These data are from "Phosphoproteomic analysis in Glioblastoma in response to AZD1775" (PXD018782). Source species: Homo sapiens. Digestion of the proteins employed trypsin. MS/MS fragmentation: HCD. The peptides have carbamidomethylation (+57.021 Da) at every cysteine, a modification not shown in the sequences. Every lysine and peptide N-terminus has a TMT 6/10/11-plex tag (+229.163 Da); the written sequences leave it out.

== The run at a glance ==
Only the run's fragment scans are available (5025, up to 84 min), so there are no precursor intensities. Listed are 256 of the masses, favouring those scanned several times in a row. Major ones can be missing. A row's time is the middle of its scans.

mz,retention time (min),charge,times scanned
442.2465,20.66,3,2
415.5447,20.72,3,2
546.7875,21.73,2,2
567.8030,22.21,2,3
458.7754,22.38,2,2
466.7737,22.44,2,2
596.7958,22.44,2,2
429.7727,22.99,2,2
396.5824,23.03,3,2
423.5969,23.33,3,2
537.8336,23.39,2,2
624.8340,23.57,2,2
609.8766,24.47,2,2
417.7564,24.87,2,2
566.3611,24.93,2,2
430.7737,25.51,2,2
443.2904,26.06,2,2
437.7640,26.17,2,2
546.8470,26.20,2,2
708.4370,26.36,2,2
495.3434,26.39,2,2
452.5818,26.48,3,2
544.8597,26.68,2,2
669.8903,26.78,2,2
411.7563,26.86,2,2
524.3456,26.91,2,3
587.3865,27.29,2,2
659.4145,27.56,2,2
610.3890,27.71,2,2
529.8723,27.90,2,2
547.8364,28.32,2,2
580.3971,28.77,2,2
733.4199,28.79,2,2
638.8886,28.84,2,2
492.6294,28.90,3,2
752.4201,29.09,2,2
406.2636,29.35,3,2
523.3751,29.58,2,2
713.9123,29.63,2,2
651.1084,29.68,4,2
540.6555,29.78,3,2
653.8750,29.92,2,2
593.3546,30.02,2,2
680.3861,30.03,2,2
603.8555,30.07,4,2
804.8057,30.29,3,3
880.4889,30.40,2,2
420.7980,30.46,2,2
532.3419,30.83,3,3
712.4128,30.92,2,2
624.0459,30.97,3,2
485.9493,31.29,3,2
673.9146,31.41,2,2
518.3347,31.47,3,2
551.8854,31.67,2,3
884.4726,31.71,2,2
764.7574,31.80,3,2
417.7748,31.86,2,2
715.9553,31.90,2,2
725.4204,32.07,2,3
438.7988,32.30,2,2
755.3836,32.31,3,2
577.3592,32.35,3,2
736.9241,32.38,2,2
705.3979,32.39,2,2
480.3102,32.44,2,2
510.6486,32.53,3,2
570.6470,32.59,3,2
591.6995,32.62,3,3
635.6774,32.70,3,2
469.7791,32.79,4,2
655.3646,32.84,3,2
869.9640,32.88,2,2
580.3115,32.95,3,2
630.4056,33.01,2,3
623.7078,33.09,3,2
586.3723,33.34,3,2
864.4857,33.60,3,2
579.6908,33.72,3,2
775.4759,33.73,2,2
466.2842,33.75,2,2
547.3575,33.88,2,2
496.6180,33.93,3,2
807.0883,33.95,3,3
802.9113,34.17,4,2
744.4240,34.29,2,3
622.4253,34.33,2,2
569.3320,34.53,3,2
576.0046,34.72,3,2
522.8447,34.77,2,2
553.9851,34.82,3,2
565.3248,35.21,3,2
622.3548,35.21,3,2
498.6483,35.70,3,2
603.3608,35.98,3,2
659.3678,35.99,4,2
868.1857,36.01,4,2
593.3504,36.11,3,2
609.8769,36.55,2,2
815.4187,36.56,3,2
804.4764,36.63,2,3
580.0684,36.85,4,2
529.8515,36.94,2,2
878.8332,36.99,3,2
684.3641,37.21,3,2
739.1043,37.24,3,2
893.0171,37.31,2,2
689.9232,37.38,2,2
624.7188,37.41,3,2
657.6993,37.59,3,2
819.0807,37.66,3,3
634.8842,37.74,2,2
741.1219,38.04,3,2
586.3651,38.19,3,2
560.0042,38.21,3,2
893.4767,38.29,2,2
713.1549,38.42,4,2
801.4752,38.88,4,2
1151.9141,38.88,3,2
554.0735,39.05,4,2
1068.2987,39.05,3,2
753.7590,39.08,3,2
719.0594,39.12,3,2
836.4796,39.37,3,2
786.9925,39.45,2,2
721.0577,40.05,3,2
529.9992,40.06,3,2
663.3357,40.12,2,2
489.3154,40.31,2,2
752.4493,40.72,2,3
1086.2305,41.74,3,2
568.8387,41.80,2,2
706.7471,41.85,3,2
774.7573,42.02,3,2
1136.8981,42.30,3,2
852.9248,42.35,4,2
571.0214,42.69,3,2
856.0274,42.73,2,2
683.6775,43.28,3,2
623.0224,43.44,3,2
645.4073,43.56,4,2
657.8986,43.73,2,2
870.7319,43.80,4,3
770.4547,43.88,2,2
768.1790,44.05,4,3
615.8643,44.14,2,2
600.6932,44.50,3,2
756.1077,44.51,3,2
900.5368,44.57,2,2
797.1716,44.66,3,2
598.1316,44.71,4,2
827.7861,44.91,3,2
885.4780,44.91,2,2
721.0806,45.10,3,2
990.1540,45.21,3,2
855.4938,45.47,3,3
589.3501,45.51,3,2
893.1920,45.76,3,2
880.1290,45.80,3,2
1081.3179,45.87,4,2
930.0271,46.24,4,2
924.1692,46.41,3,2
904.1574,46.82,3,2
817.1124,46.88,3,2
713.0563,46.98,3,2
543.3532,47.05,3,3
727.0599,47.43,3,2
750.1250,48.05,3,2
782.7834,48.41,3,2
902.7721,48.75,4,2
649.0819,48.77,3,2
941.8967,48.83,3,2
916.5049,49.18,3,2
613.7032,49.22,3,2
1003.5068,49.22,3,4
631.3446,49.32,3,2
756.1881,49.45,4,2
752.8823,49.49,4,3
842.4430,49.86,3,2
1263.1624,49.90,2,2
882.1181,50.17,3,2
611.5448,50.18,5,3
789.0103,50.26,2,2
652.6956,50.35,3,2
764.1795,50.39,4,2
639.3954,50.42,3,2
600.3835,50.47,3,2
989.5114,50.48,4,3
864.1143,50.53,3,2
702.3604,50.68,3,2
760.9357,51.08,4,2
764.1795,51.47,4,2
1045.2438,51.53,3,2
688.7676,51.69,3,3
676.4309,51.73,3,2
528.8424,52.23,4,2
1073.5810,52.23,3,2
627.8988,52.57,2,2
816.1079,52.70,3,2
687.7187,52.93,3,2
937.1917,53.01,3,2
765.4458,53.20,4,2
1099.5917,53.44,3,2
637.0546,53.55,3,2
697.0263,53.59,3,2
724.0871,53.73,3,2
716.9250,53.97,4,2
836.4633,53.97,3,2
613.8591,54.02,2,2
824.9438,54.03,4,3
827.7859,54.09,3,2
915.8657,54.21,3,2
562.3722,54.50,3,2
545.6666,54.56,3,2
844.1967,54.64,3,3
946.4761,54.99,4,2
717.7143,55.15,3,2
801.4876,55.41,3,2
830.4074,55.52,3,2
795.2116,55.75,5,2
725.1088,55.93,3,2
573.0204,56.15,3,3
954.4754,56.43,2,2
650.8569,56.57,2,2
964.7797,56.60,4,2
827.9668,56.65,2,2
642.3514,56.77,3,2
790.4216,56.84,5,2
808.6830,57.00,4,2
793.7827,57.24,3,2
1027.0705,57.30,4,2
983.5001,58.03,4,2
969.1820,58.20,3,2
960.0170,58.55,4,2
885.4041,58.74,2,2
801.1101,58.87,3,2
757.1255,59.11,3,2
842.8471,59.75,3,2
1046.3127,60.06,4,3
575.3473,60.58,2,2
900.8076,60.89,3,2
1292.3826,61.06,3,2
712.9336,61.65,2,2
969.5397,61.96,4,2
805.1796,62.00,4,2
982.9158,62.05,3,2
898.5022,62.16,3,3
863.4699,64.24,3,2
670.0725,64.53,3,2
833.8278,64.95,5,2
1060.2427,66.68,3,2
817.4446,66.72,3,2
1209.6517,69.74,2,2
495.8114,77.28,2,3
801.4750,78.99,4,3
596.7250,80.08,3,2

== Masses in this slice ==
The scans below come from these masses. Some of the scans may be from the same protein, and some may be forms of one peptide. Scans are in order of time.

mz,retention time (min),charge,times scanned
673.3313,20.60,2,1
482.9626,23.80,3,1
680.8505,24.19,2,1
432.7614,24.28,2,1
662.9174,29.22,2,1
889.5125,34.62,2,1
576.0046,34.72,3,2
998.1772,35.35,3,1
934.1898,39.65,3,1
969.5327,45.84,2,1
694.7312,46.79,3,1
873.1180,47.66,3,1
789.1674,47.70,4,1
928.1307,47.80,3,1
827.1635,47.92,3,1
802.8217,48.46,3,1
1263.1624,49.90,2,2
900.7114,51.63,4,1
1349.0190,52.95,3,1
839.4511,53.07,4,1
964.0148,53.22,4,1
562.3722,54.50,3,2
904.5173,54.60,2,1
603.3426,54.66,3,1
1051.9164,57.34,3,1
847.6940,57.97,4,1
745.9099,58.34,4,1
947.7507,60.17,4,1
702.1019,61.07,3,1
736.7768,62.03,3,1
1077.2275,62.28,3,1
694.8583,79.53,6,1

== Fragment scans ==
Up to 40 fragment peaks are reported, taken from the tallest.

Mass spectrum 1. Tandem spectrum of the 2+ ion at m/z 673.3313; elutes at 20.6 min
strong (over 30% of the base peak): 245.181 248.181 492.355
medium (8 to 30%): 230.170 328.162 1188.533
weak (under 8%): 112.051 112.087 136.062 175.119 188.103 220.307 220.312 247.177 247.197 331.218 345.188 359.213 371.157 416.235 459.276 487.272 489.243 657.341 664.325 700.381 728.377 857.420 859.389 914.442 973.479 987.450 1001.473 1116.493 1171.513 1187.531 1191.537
Rank 1: EGAP[Oxidation]GAEGSP[Oxidation]GR - 0.75
Source protein: Collagen alpha-1(I) chain (COL1A1, P02452), if the peptide is right
Peak assignments: imm. R-17 at 112.087, y1 at 175.119, tag ion at 230.170, y3-17 at 328.162, a1 at 331.218, y3 at 345.188, b1 at 359.213, internal P[Oxidation]GAE at 371.157, b2 at 416.235, a3 at 459.276, b3 at 487.272, y5 at 489.243, b5 at 657.341, prec-18^2 at 664.325, a6 at 700.381, b6 at 728.377, b7 at 857.420, y9 at 859.389, b8 at 914.442, a9 at 973.479, y11 at 987.450, b9 at 1001.473

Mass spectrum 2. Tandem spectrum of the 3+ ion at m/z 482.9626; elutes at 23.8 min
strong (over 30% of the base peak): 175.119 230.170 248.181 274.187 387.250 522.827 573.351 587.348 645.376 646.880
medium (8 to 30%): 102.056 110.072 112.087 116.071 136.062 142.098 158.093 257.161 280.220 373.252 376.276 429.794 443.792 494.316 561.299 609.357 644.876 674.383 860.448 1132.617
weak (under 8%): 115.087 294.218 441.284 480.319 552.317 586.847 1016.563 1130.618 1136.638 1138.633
Rank 1: KGEITGEVR - 0.50; KGELTGEVR - 0.50
Source protein: Filamin-A (FLNA, P21333) (or a close relative)
Peak assignments for the first candidate: imm. E at 102.056, imm. R-17 at 112.087, y1-17 at 158.093, y1 at 175.119, tag ion at 230.170, y2-17 at 257.161, y2 at 274.187, b1^2 at 294.218, b3^2 at 387.250, b4^2 at 443.792, b5^2 at 494.316, b6^2 at 522.827, y5 at 561.299, b7^2 at 587.348, y6 at 674.383, y8 at 860.448

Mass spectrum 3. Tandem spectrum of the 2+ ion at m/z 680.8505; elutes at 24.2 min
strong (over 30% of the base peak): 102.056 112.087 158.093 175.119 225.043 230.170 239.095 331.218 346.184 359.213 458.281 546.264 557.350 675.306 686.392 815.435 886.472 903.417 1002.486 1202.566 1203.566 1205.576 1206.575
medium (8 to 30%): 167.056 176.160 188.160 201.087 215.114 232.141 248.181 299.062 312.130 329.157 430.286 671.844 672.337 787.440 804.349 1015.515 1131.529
Rank 1: EVVEEAENGR - 0.99
Source protein: Prothymosin alpha (PTMA, P06454)
Peak assignments: imm. E at 102.056, imm. R-17 at 112.087, y1-17 at 158.093, y1 at 175.119, internal EA at 201.087, y2-17 at 215.114, tag ion at 230.170, y2 at 232.141, y3-17 at 329.157, a1 at 331.218, y3 at 346.184, b1 at 359.213, a2 at 430.286, b2 at 458.281, y5 at 546.264, b3 at 557.350, prec-18^2 at 671.844, prec-17^2 at 672.337, y6 at 675.306, b4 at 686.392, a5 at 787.440, y7 at 804.349, b5 at 815.435, b6 at 886.472, y8 at 903.417, y9 at 1002.486, b7 at 1015.515

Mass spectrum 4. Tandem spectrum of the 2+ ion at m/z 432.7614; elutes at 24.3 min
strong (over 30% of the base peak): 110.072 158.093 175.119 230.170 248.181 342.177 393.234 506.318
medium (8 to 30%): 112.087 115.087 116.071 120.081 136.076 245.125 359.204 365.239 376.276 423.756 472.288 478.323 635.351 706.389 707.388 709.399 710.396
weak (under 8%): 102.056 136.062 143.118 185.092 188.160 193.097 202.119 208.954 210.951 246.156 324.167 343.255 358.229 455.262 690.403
Rank 1: unknown

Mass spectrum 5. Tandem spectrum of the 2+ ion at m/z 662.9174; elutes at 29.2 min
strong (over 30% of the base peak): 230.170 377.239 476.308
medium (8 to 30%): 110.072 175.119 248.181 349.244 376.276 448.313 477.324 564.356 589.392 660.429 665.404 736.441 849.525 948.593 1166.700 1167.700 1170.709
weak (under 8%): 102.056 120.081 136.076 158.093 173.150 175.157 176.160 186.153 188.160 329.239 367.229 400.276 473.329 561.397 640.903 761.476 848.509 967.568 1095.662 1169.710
Rank 1: FVIATSTK - 0.99
Source protein: Large ribosomal subunit protein eL6 (RPL6, Q02878)
Peak assignments: imm. F at 120.081, tag ion at 230.170, a1 at 349.244, y1 at 376.276, b1 at 377.239, a2 at 448.313, b2 at 476.308, y2 at 477.324, a3 at 561.397, y3 at 564.356, b3 at 589.392, b4 at 660.429, y4 at 665.404, y5 at 736.441, b5 at 761.476, b6 at 848.509, y6 at 849.525, y7 at 948.593

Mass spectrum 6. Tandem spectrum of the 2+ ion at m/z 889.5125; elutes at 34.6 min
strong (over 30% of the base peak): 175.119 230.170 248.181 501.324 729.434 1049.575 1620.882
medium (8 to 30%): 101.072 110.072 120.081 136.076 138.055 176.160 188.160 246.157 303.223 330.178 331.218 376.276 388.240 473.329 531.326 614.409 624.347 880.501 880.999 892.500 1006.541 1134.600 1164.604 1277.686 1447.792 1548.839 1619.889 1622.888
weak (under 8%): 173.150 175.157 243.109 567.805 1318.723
Rank 1: TGLIDYNQLALTAR - 0.90
Source protein: Serine hydroxymethyltransferase, mitochondrial (SHMT2, P34897)
Peak assignments: imm. Q at 101.072, imm. Y at 136.076, y1 at 175.119, tag ion at 230.170, internal NQ at 243.109, y2 at 246.157, a1 at 303.223, y3-17 at 330.178, b1 at 331.218, b2 at 388.240, a3 at 473.329, b3 at 501.324, y5 at 531.326, b4 at 614.409, b5 at 729.434, prec-18^2 at 880.501, prec-17^2 at 880.999, b6 at 892.500, b7 at 1006.541, y9 at 1049.575, b8 at 1134.600, y10 at 1164.604, y11 at 1277.686, b10 at 1318.723, y13 at 1447.792

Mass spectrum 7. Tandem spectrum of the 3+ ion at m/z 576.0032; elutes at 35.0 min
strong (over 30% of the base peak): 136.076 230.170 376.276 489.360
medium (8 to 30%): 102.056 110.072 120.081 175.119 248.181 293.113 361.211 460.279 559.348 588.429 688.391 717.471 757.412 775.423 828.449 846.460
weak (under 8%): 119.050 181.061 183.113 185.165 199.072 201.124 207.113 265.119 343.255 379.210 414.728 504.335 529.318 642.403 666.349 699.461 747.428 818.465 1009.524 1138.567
Rank 1: MVVESAYEVIK - 0.99
Source protein: L-lactate dehydrogenase B chain (LDHB, P07195)
Peak assignments: imm. E at 102.056, imm. Y at 136.076, tag ion at 230.170, internal YE-28 at 265.119, internal YE at 293.113, b1 at 361.211, y1 at 376.276, b2 at 460.279, y2 at 489.360, b3 at 559.348, y3 at 588.429, b4 at 688.391, y4-18 at 699.461, y4 at 717.471, a5 at 747.428, b5-18 at 757.412, b5 at 775.423, a6 at 818.465, b6-18 at 828.449, b6 at 846.460, b7 at 1009.524, b8 at 1138.567

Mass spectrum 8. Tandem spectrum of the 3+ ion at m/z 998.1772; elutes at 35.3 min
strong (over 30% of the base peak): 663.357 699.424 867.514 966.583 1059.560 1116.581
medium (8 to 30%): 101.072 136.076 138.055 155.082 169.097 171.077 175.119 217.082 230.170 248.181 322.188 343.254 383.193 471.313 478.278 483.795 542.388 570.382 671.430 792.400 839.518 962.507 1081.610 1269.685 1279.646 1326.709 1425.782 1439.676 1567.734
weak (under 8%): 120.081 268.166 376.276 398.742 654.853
Rank 1: LQVEPAVDTSGVQCYGPGIEGQGVFR - 0.99
Source protein: Filamin-A (FLNA, P21333)
Peak assignments: imm. Q at 101.072, imm. F at 120.081, imm. Y at 136.076, internal GP at 155.082, internal PA at 169.097, y1 at 175.119, internal DT at 217.082, tag ion at 230.170, internal PAV at 268.166, y2 at 322.188, b1 at 343.254, internal PAVD at 383.193, b2 at 471.313, y4 at 478.278, a3 at 542.388, b3 at 570.382, y6 at 663.357, a4 at 671.430, b4 at 699.424, y7 at 792.400, a6 at 839.518, b6 at 867.514, y9 at 962.507, b7 at 966.583, y10 at 1059.560, b8 at 1081.610, y11 at 1116.581, b10 at 1269.685, y12 at 1279.646, b11 at 1326.709, b12 at 1425.782, y13 at 1439.676, y14 at 1567.734

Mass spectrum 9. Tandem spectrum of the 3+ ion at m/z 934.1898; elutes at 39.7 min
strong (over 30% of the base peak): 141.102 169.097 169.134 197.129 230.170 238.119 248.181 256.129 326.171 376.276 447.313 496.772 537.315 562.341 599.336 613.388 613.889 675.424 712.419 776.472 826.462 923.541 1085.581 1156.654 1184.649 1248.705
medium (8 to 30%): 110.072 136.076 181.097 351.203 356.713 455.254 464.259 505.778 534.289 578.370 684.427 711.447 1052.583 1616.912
Rank 1: ASGPGLNTTGVPASLPVEFTIDAK - 0.99
Source protein: Filamin-A (FLNA, P21333)
Peak assignments: internal PA-28 at 141.102, internal PA at 169.097, internal VP-28 at 169.134, internal VP at 197.129, tag ion at 230.170, internal PAS-18 at 238.119, internal PAS at 256.129, internal PVE at 326.171, y1 at 376.276, y2 at 447.313, y3 at 562.341, b5 at 599.336, y4 at 675.424, a6 at 684.427, b6 at 712.419, y5 at 776.472, b7 at 826.462, y6 at 923.541, y7 at 1052.583, b10 at 1085.581, a11 at 1156.654, b11 at 1184.649, y9 at 1248.705, y13 at 1616.912

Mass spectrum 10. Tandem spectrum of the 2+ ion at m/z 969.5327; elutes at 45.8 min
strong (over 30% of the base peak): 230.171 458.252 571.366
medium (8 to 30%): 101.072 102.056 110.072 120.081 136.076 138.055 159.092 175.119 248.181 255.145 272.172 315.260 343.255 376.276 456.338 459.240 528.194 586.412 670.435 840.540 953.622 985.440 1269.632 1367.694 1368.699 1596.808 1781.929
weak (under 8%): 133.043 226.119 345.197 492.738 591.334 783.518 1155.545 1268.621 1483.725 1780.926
Rank 1: ILDVIGLPGEEDWPR - 0.99
Source protein: Cyclin-dependent kinase 6 (CDK6, Q00534)
Peak assignments: imm. E at 102.056, imm. W at 159.092, y1 at 175.119, tag ion at 230.171, y2-17 at 255.145, y2 at 272.172, a1 at 315.260, b1 at 343.255, b2 at 456.338, y3 at 458.252, internal PGEED at 528.194, b3 at 571.366, b4 at 670.435, b5 at 783.518, b6 at 840.540, b7 at 953.622, y8 at 985.440, y10 at 1155.545, y11 at 1268.621, y12 at 1367.694, y12 13C at 1368.699

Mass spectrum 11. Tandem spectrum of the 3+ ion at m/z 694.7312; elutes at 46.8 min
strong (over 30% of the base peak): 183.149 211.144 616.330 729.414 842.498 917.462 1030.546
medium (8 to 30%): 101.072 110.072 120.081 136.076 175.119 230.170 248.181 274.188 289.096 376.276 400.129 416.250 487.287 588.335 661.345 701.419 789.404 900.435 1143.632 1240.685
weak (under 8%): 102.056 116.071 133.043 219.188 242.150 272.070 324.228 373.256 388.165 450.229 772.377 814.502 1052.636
Rank 1: WAELLPLLQQCQVVR - 0.99
Source protein: Ribonuclease inhibitor (RNH1, P13489)
Peak assignments: imm. Q at 101.072, imm. E at 102.056, imm. C(cam) at 133.043, y1 at 175.119, internal LP-28 at 183.149, internal LP at 211.144, tag ion at 230.170, internal LQ at 242.150, y2 at 274.188, internal QC at 289.096, internal LLP at 324.228, y3 at 373.256, internal CQV at 388.165, b1 at 416.250, b2 at 487.287, a3 at 588.335, b3 at 616.330, y5 at 661.345, a4 at 701.419, b4 at 729.414, y6-17 at 772.377, y6 at 789.404, a5 at 814.502, b5 at 842.498, y7-17 at 900.435, y7 at 917.462, y8 at 1030.546, b7 at 1052.636, y9 at 1143.632, y10 at 1240.685

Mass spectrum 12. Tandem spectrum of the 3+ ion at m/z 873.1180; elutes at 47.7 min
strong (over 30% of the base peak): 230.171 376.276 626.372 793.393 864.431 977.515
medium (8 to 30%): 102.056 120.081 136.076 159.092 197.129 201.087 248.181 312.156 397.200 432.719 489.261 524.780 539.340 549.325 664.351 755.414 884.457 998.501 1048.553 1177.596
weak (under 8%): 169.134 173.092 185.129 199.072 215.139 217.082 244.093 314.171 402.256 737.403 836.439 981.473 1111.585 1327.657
Rank 1: TAFDEAIAELDTLNEESYK - 0.99
Source protein: 14-3-3 protein beta/alpha (YWHAB, P31946)
Peak assignments: imm. E at 102.056, imm. F at 120.081, imm. Y at 136.076, internal EA-28 at 173.092, internal AI at 185.129, internal TL-18 at 197.129, internal DT-18 at 199.072, internal EA at 201.087, internal TL at 215.139, internal DT at 217.082, tag ion at 230.171, internal NE at 244.093, internal EAI at 314.171, y1 at 376.276, b2 at 402.256, y2 at 539.340, b3 at 549.325, y3 at 626.372, b4 at 664.351, y4-18 at 737.403, y4 at 755.414, b5 at 793.393, a6 at 836.439, b6 at 864.431, y5 at 884.457, b7 at 977.515, y6-17 at 981.473, y6 at 998.501, b8 at 1048.553, y7 at 1111.585, b9 at 1177.596, y9 at 1327.657

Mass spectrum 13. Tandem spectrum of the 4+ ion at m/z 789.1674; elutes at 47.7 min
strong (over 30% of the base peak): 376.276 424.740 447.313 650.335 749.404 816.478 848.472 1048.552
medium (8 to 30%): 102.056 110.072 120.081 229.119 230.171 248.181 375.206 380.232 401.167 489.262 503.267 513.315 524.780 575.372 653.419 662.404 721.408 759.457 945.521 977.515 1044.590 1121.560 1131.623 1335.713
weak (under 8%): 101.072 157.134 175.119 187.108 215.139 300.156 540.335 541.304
Rank 1: SADFVVEAIGDDVGTLGFSVEGPSQAK - 0.99
Source protein: Filamin-A (FLNA, P21333)
Peak assignments: imm. Q at 101.072, imm. E at 102.056, imm. F at 120.081, internal SV at 187.108, internal TL at 215.139, internal VE at 229.119, tag ion at 230.171, internal VEA at 300.156, y1 at 376.276, y5^2 at 380.232, internal IGDD at 401.167, y2 at 447.313, b3 at 503.267, y3 at 575.372, b4 at 650.335, y4 at 662.404, a5 at 721.408, b5 at 749.404, y5 at 759.457, y6 at 816.478, b6 at 848.472, y7 at 945.521, b7 at 977.515, y8 at 1044.590, b8 at 1048.552, y9 at 1131.623, y11 at 1335.713

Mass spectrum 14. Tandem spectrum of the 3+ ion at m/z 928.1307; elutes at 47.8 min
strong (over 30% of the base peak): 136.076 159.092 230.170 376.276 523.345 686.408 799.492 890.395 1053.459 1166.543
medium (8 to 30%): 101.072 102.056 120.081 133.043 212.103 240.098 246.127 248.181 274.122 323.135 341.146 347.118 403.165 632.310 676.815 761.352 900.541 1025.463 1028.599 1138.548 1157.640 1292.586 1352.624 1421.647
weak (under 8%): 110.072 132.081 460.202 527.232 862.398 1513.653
Rank 1: GETDEEYLWCIEQTLYFK - 0.99
Source protein: Adenosylhomocysteinase (AHCY, P23526)
Peak assignments: imm. Q at 101.072, imm. E at 102.056, imm. F at 120.081, imm. C(cam) at 133.043, imm. Y at 136.076, imm. W at 159.092, tag ion at 230.170, internal CI-28 at 246.127, internal CI at 274.122, internal WC at 347.118, y1 at 376.276, internal CIE at 403.165, internal LWC at 460.202, y2 at 523.345, b4 at 632.310, y3 at 686.408, b5 at 761.352, y4 at 799.492, a6 at 862.398, b6 at 890.395, y5 at 900.541, a7 at 1025.463, y6 at 1028.599, b7 at 1053.459, a8 at 1138.548, y7 at 1157.640, b8 at 1166.543, b9 at 1352.624

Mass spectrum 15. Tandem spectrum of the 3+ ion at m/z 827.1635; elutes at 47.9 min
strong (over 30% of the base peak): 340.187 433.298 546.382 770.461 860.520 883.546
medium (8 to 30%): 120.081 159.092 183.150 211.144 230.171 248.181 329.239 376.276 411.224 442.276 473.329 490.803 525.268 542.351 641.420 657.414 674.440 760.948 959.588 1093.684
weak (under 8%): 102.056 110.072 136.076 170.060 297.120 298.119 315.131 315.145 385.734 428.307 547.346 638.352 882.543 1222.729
Rank 1: VVNVELPIEANLVWQLGK - 0.99
Source protein: Heat shock protein 105 kDa (HSPH1, Q92598)
Peak assignments: imm. E at 102.056, imm. W at 159.092, internal LP-28 at 183.150, internal LP at 211.144, tag ion at 230.171, internal EAN-18 at 297.120, internal EAN at 315.131, internal WQ at 315.145, b1 at 329.239, internal ELP at 340.187, y1 at 376.276, internal PIEA at 411.224, b2 at 428.307, y2 at 433.298, internal PIEAN at 525.268, b3 at 542.351, y3 at 546.382, internal PIEANL at 638.352, b4 at 641.420, y4-17 at 657.414, y4 at 674.440, b5 at 770.461, y5 at 860.520, b6 at 883.546, y6 at 959.588, b8 at 1093.684, b9 at 1222.729

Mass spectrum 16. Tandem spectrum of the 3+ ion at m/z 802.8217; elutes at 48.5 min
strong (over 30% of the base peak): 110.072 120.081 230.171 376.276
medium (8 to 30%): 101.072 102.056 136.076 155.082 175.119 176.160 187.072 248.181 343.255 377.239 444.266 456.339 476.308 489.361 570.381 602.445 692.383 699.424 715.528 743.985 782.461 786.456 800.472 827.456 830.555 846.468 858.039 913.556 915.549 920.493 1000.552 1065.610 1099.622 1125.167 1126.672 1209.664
Rank 1: FVTDIDELGKDLLLK - 0.99
Source protein: Cyclin-dependent kinase 6 (CDK6, Q00534)
Peak assignments: imm. E at 102.056, imm. F at 120.081, tag ion at 230.171, y1 at 376.276, b1 at 377.239, b2 at 476.308, y2 at 489.361, y3 at 602.445, b4 at 692.383, y4 at 715.528, y9^2 at 743.985, y5 at 830.555, b11^2 at 846.468, y11^2 at 858.039, y12^2 at 915.549, b6 at 920.493

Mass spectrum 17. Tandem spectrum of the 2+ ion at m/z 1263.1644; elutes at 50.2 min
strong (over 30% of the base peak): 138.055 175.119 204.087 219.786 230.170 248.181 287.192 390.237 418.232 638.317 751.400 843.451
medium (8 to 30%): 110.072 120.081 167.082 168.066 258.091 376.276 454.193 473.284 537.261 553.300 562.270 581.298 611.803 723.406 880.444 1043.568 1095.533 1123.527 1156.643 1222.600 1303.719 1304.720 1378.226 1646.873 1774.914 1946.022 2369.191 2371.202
Rank 1: GMYGIENEVFLSLPCILNAR - 0.99
Source protein: L-lactate dehydrogenase B chain (LDHB, P07195)
Peak assignments: imm. F at 120.081, y1 at 175.119, tag ion at 230.170, internal PC at 258.091, b1 at 287.192, a2 at 390.237, b2 at 418.232, y4 at 473.284, a3 at 553.300, b3 at 581.298, b4 at 638.317, a5 at 723.406, b5 at 751.400, y7 at 843.451, b6 at 880.444, y9 at 1043.568, a8 at 1095.533, b8 at 1123.527, y10 at 1156.643, b9 at 1222.600, y11 at 1303.719, y11 13C at 1304.720, y15 at 1774.914

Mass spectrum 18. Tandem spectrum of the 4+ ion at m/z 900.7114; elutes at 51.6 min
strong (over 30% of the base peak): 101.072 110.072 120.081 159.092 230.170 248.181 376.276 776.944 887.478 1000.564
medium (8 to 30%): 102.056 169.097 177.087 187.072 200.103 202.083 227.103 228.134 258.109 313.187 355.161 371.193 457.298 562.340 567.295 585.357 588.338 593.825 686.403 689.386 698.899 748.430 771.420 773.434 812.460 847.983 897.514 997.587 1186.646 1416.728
Rank 1: QVQTSGGLWTECIAQLSPEQQAAIQELLNSA - 0.90
Source protein: Importin-5 (IPO5, O00410)
Peak assignments: imm. Q at 101.072, imm. E at 102.056, imm. W at 159.092, y2 at 177.087, internal SGG at 202.083, internal GGL at 228.134, tag ion at 230.170, internal IAQ at 313.187, internal PEQ at 355.161, internal IQE at 371.193, b2 at 457.298, b3 at 585.357, b4 at 686.403, b5 at 773.434, b7 at 887.478, b8 at 1000.564, b9 at 1186.646, b11 at 1416.728

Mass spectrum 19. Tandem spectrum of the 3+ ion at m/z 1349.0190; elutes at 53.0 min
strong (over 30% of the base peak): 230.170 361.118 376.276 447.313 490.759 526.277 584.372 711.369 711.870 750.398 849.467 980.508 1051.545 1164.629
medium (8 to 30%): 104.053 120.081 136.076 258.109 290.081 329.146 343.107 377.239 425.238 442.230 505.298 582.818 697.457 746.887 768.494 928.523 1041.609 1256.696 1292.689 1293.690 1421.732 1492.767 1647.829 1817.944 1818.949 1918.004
Rank 1: FQSSAVMALQEACEAYLVGLFEDTNLCAIHAK - 0.99
Source protein: Histone H3.1 (H3C1, P68431)
Peak assignments: imm. M at 104.053, imm. F at 120.081, imm. Y at 136.076, tag ion at 230.170, internal QE at 258.109, internal CE at 290.081, internal QEA at 329.146, internal EAC-18 at 343.107, internal EAC at 361.118, y1 at 376.276, b1 at 377.239, internal ALQE at 442.230, y2 at 447.313, b2 at 505.298, y3 at 584.372, y4 at 697.457, b5 at 750.398, y5 at 768.494, b6 at 849.467, y6 at 928.523, b7 at 980.508, y7 at 1041.609, b8 at 1051.545, b9 at 1164.629, y9 at 1256.696, b10 at 1292.689, b10 13C at 1293.690, b11 at 1421.732, b12 at 1492.767, y12 at 1647.829, y14 at 1817.944, y14 13C at 1818.949

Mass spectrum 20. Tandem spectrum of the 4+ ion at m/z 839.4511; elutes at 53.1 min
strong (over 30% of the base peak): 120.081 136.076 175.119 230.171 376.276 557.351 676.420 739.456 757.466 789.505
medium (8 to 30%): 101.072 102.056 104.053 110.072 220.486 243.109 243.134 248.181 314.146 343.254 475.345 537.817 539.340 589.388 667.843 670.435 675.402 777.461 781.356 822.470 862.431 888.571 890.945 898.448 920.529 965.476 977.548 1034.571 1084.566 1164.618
Rank 1: LVDISYGGENGFNQAIELSTEVLSNVK - 0.99
Source protein: Eukaryotic peptide chain release factor subunit 1 (ETF1, P62495)
Peak assignments: imm. Q at 101.072, imm. E at 102.056, imm. F at 120.081, imm. Y at 136.076, tag ion at 230.171, internal NQ at 243.109, internal IE at 243.134, internal NQA at 314.146, b1 at 343.254, y1 at 376.276, y2 at 475.345, b3-18 at 539.340, b3 at 557.351, y3 at 589.388, b4 at 670.435, y4 at 676.420, b5-18 at 739.456, b5 at 757.466, y5 at 789.505, y6 at 888.571, b6 at 920.529, b7 at 977.548, b8 at 1034.571

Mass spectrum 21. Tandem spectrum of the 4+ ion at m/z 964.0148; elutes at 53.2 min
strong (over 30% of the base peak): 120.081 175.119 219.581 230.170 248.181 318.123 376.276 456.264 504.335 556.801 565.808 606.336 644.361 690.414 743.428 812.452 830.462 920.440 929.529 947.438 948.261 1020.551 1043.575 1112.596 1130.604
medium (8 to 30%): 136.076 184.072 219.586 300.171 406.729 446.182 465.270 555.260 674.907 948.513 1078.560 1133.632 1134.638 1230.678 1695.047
Rank 1: IWDVSVNSVVSTFPMGSTVLDQQLGCLWQK - 0.90
Source protein: WD repeat-containing protein 1 (WDR1, O75083)
Peak assignments: imm. F at 120.081, tag ion at 230.170, internal LW at 300.171, y1 at 376.276, y2 at 504.335, b3 at 644.361, y3 at 690.414, b4 at 743.428, b5-18 at 812.452, b5 at 830.462, b6 at 929.529, y6 at 1020.551, b7 at 1043.575, b8-18 at 1112.596, b8 at 1130.604, y7 at 1133.632, y7 13C at 1134.638

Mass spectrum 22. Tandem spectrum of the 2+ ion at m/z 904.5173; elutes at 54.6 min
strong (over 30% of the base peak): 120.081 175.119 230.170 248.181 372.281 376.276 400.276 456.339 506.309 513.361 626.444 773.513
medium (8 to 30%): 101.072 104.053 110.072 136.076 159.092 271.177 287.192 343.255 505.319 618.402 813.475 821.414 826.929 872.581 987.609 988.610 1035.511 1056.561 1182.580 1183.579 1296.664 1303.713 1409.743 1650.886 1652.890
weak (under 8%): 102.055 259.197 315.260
Rank 1: GLLLFVDEADAFLR - 0.99
Source protein: ATPase family AAA domain-containing protein 3A (ATAD3A, Q9NVI7) (or a close relative)
Peak assignments: imm. E at 102.055, imm. F at 120.081, y1 at 175.119, tag ion at 230.170, a1 at 259.197, y2-17 at 271.177, b1 at 287.192, a2 at 372.281, b2 at 400.276, y4 at 506.309, b3 at 513.361, b4 at 626.444, b5 at 773.513, y7 at 821.414, b6 at 872.581, b7 at 987.609, b7 13C at 988.610, y9 at 1035.511, y10 at 1182.580

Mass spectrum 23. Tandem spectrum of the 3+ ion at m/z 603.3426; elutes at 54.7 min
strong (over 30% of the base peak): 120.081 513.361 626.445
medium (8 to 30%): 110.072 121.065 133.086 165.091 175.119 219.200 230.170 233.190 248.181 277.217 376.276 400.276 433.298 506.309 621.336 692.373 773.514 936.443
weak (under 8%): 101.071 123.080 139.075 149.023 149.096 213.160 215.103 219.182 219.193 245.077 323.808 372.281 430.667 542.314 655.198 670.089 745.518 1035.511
Same neutral mass as scan 22, at another charge and at about the same time. Shared peaks include that scan's b2, b3, b4, b5, y1, y4 and y9.
Rank 1: GLLLFVDEADAFLR - 0.99
Source protein: ATPase family AAA domain-containing protein 3A (ATAD3A, Q9NVI7) (or a close relative)
Peak assignments: imm. F at 120.081, y1 at 175.119, internal VD at 215.103, tag ion at 230.170, internal DE at 245.077, a2 at 372.281, b2 at 400.276, y4 at 506.309, b3 at 513.361, y5 at 621.336, b4 at 626.445, y6 at 692.373, a5 at 745.518, b5 at 773.514, y8 at 936.443, y9 at 1035.511

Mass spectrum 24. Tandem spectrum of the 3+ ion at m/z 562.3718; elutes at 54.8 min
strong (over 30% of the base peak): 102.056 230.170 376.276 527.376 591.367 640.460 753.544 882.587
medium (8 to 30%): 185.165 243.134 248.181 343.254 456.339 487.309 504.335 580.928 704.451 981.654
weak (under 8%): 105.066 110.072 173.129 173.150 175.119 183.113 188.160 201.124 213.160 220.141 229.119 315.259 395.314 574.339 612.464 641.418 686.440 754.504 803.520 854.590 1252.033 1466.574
Rank 1: LIALLEVLSQK - 0.99
Source protein: Filamin-A (FLNA, P21333) (or a close relative)
Peak assignments: imm. E at 102.056, internal LS-28 at 173.129, internal LS-18 at 183.113, internal VL-28 at 185.165, internal LS at 201.124, internal VL at 213.160, internal EV at 229.119, tag ion at 230.170, internal LE at 243.134, a1 at 315.259, b1 at 343.254, y1 at 376.276, b2 at 456.339, y2-17 at 487.309, y2 at 504.335, b3 at 527.376, y3-17 at 574.339, y3 at 591.367, a4 at 612.464, b4 at 640.460, y4-18 at 686.440, y4 at 704.451, b5 at 753.544, y5 at 803.520, a6 at 854.590, b6 at 882.587, b7 at 981.654

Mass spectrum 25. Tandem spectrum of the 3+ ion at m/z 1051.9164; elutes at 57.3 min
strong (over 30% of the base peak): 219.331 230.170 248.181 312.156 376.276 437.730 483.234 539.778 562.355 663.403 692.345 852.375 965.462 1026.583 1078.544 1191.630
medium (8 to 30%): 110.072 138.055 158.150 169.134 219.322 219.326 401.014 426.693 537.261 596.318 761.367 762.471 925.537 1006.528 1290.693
Rank 1: YSPDCIIIVVSNPVDILTYVTWK - 0.99
Source protein: L-lactate dehydrogenase B chain (LDHB, P07195)
Peak assignments: tag ion at 230.170, internal PVD at 312.156, y1 at 376.276, y2 at 562.355, y3 at 663.403, b4 at 692.345, y4 at 762.471, b5 at 852.375, y5 at 925.537, b6 at 965.462, y6 at 1026.583, b7 at 1078.544, b8 at 1191.630, b9 at 1290.693

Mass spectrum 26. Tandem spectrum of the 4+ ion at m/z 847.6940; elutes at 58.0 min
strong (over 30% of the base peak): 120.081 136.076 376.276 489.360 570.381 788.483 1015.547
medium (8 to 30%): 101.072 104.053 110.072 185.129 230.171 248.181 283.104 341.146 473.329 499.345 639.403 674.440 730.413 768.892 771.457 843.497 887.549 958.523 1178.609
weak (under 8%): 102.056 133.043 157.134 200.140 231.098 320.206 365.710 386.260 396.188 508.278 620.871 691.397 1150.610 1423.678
Rank 1: GVLACLDGYMNIALEQTEEYVNGQLK as its M+1 isotope - 0.98
Source protein: U6 snRNA-associated Sm-like protein LSm6 (LSM6, P62312)
Peak assignments: imm. Q at 101.072, imm. E at 102.056, imm. M at 104.053, imm. C(cam) at 133.043, imm. Y at 136.076, internal LA-28 at 157.134, internal LA at 185.129, tag ion at 230.171, internal TE at 231.098, y1 at 376.276, b2 at 386.260, y2 at 489.360, b3 at 499.345, b4 at 570.381, y4 at 674.440, b5 at 730.413, y5-17 at 771.457, y5 at 788.483, b6 at 843.497, y6 at 887.549, b7 at 958.523, b8 at 1015.547, a9 at 1150.610, b9 at 1178.609

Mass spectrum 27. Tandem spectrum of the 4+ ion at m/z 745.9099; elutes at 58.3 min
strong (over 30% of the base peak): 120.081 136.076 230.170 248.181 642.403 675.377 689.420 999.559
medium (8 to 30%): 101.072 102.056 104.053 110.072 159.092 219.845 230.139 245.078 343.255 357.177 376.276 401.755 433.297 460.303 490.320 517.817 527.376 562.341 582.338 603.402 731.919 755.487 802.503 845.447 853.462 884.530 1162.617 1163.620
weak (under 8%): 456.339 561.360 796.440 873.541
Rank 1: ILADLEDYLNELWEDKEGK - 0.99
Source protein: Eukaryotic translation initiation factor 3 subunit C-like protein (EIF3CL, B5ME19) (or a close relative)
Peak assignments: imm. E at 102.056, imm. Y at 136.076, imm. W at 159.092, tag ion at 230.170, internal ED at 245.078, b1 at 343.255, internal LNE at 357.177, y1 at 376.276, y2 at 433.297, b2 at 456.339, y4^2 at 460.303, y5^2 at 517.817, b3 at 527.376, y3 at 562.341, y6^2 at 582.338, b4 at 642.403, y7^2 at 675.377, y8^2 at 731.919, b5 at 755.487, y9^2 at 796.440, y10^2 at 853.462, b6 at 884.530, b7 at 999.559, b8 at 1162.617, b8 13C at 1163.620

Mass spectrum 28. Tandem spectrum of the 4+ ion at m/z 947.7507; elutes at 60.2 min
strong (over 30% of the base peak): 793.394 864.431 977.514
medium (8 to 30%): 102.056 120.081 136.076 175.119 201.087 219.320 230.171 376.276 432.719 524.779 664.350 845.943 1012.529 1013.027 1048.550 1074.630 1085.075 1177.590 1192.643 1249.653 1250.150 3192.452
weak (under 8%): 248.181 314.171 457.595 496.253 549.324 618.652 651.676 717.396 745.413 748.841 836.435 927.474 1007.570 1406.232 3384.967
Compared with scan 12, the neutral mass is about 1170.64 Da heavier. Recurring here: that scan's b3, b4, b5, b6, b7, b8 and b9.
Rank 1: TAFDEAIAELDTLNEESYKDSTLIMQLLR - 0.90
Source protein: 14-3-3 protein beta/alpha (YWHAB, P31946)
Peak assignments: imm. E at 102.056, imm. F at 120.081, imm. Y at 136.076, y1 at 175.119, internal EA at 201.087, tag ion at 230.171, internal EAI at 314.171, b3 at 549.324, b4 at 664.350, b5 at 793.394, a6 at 836.435, b6 at 864.431, b7 at 977.514, b8 at 1048.550, y9 at 1074.630, y16^2 at 1085.075, b9 at 1177.590, y19^2 at 1249.653, y19^2 13C at 1250.150, y22^2 at 1406.232

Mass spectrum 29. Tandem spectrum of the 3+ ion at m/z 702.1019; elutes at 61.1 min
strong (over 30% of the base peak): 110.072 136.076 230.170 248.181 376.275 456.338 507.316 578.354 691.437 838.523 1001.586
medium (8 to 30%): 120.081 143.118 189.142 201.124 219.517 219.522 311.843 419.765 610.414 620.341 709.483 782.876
Rank 1: LIPGVEYLVSIIAMK - 0.99
Source protein: Tenascin (TNC, P24821)
Peak assignments: imm. Y at 136.076, internal SI at 201.124, tag ion at 230.170, y1 at 376.275, b2 at 456.338, y2 at 507.316, y3 at 578.354, b4 at 610.414, y4 at 691.437, b5 at 709.483, b6 at 838.523, b7 at 1001.586

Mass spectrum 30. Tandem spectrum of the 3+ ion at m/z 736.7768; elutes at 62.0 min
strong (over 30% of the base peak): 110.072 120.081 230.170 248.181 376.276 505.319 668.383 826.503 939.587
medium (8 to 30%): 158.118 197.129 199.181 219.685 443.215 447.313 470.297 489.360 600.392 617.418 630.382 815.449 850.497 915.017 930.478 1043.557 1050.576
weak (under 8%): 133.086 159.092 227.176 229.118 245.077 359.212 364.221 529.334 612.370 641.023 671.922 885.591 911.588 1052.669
Rank 1: WITPVLLLIDFYEK - 0.99
Source protein: E3 ubiquitin-protein ligase HUWE1 (HUWE1, Q7Z6Z7)
Peak assignments: imm. F at 120.081, imm. W at 159.092, internal PV at 197.129, internal LL-28 at 199.181, internal LL at 227.176, internal ID at 229.118, tag ion at 230.170, y1 at 376.276, y2 at 505.319, b2 at 529.334, b3-18 at 612.370, b3 at 630.382, y3 at 668.383, y4 at 815.449, b5 at 826.503, a6 at 911.588, y5 at 930.478, b6 at 939.587, y6 at 1043.557, b7 at 1052.669

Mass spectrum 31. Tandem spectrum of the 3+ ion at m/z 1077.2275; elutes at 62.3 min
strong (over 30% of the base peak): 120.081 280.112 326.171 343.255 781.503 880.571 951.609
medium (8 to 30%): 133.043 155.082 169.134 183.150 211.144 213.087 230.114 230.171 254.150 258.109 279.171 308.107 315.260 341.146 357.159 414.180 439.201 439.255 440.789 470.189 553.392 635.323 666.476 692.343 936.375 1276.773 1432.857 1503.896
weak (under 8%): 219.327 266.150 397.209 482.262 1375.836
Rank 1: LPIIDVAPLDVGAPDQEFGFDVGPVCFL - 0.99
Source protein: Collagen alpha-1(I) chain (COL1A1, P02452)
Peak assignments: imm. F at 120.081, imm. C(cam) at 133.043, internal GP at 155.082, internal PI-28 at 183.150, internal PI at 211.144, internal PD at 213.087, internal QE-28 at 230.114, tag ion at 230.171, internal VGP at 254.150, internal QE at 258.109, y2 at 279.171, internal CF-28 at 280.112, internal CF at 308.107, a1 at 315.260, internal PLD at 326.171, internal PDQ at 341.146, b1 at 343.255, internal PVC at 357.159, internal APLD at 397.209, internal GPVC at 414.180, y3 at 439.201, internal PIID at 439.255, internal PDQE at 470.189, internal PLDVG at 482.262, b3 at 553.392, y5 at 635.323, b4 at 666.476, y6 at 692.343, b5 at 781.503, b6 at 880.571, b7 at 951.609, b10 at 1276.773, b11 at 1375.836, b12 at 1432.857, b13 at 1503.896

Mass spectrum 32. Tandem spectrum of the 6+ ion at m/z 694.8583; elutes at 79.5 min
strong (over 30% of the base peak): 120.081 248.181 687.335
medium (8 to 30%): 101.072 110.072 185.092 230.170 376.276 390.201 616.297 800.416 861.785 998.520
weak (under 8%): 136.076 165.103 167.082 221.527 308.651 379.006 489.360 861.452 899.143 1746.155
Rank 1: unassigned

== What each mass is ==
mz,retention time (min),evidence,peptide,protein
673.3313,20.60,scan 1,EGAP[Oxidation]GAEGSP[Oxidation]GR (uncertain),"COL1A1, if the peptide is right"
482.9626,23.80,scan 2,KGEITGEVR (I or L uncertain),FLNA (or a close relative)
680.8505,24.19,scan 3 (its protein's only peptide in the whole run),EVVEEAENGR,PTMA (rests on one peptide)
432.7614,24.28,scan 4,unlabelled,-
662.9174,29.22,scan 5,FVIATSTK,RPL6
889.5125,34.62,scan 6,TGLIDYNQLALTAR,SHMT2
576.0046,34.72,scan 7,MVVESAYEVIK,LDHB
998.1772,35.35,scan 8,LQVEPAVDTSGVQCYGPGIEGQGVFR,FLNA
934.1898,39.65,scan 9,ASGPGLNTTGVPASLPVEFTIDAK,FLNA
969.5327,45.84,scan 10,ILDVIGLPGEEDWPR,CDK6
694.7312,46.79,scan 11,WAELLPLLQQCQVVR,RNH1
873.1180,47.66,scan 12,TAFDEAIAELDTLNEESYK,YWHAB
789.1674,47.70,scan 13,SADFVVEAIGDDVGTLGFSVEGPSQAK,FLNA
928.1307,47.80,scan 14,GETDEEYLWCIEQTLYFK,AHCY
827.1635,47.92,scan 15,VVNVELPIEANLVWQLGK,HSPH1
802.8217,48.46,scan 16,FVTDIDELGKDLLLK,CDK6
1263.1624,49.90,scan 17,GMYGIENEVFLSLPCILNAR,LDHB
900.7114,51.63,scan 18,QVQTSGGLWTECIAQLSPEQQAAIQELLNSA,IPO5
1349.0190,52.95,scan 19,FQSSAVMALQEACEAYLVGLFEDTNLCAIHAK,H3C1
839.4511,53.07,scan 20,LVDISYGGENGFNQAIELSTEVLSNVK,ETF1
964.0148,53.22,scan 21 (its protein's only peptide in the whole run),IWDVSVNSVVSTFPMGSTVLDQQLGCLWQK,WDR1 (rests on one peptide)
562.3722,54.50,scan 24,LIALLEVLSQK,FLNA (or a close relative)
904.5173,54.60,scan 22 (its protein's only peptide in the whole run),GLLLFVDEADAFLR,ATAD3A (or a close relative) (rests on one peptide)
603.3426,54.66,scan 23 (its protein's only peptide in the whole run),GLLLFVDEADAFLR,ATAD3A (or a close relative) (rests on one peptide)
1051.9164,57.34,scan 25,YSPDCIIIVVSNPVDILTYVTWK,LDHB
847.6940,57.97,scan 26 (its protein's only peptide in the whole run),GVLACLDGYMNIALEQTEEYVNGQLK as its M+1 isotope,LSM6 (rests on one peptide)
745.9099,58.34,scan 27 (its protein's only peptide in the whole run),ILADLEDYLNELWEDKEGK,EIF3CL (or a close relative) (rests on one peptide)
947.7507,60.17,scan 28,TAFDEAIAELDTLNEESYKDSTLIMQLLR,YWHAB
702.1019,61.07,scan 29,LIPGVEYLVSIIAMK,TNC
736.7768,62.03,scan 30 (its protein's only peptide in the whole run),WITPVLLLIDFYEK,HUWE1 (rests on one peptide)
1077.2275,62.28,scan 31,LPIIDVAPLDVGAPDQEFGFDVGPVCFL,COL1A1
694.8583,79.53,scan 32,unlabelled,-

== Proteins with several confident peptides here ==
- Scans 2, 8, 9, 13 and 24: 5 peptides of Filamin-A (FLNA, P21333). These scans cover residues 77-87, 594-620, 1247-1272, 1550-1573 and 1801-1809 of its 2647 residues. 2 of the peptides could also come from a close relative.
- Scans 7, 17 and 25: 3 peptides of L-lactate dehydrogenase B chain (LDHB, P07195). These scans cover residues 128-150, 234-244 and 280-299 of its 334 residues.
- Scans 10 and 16: 2 peptides of Cyclin-dependent kinase 6 (CDK6, Q00534). These scans cover residues 231-245 and 265-279 of its 326 residues.
- Scans 12 and 28: 2 peptides of 14-3-3 protein beta/alpha (YWHAB, P31946). These scans cover residues 196-224 of its 246 residues.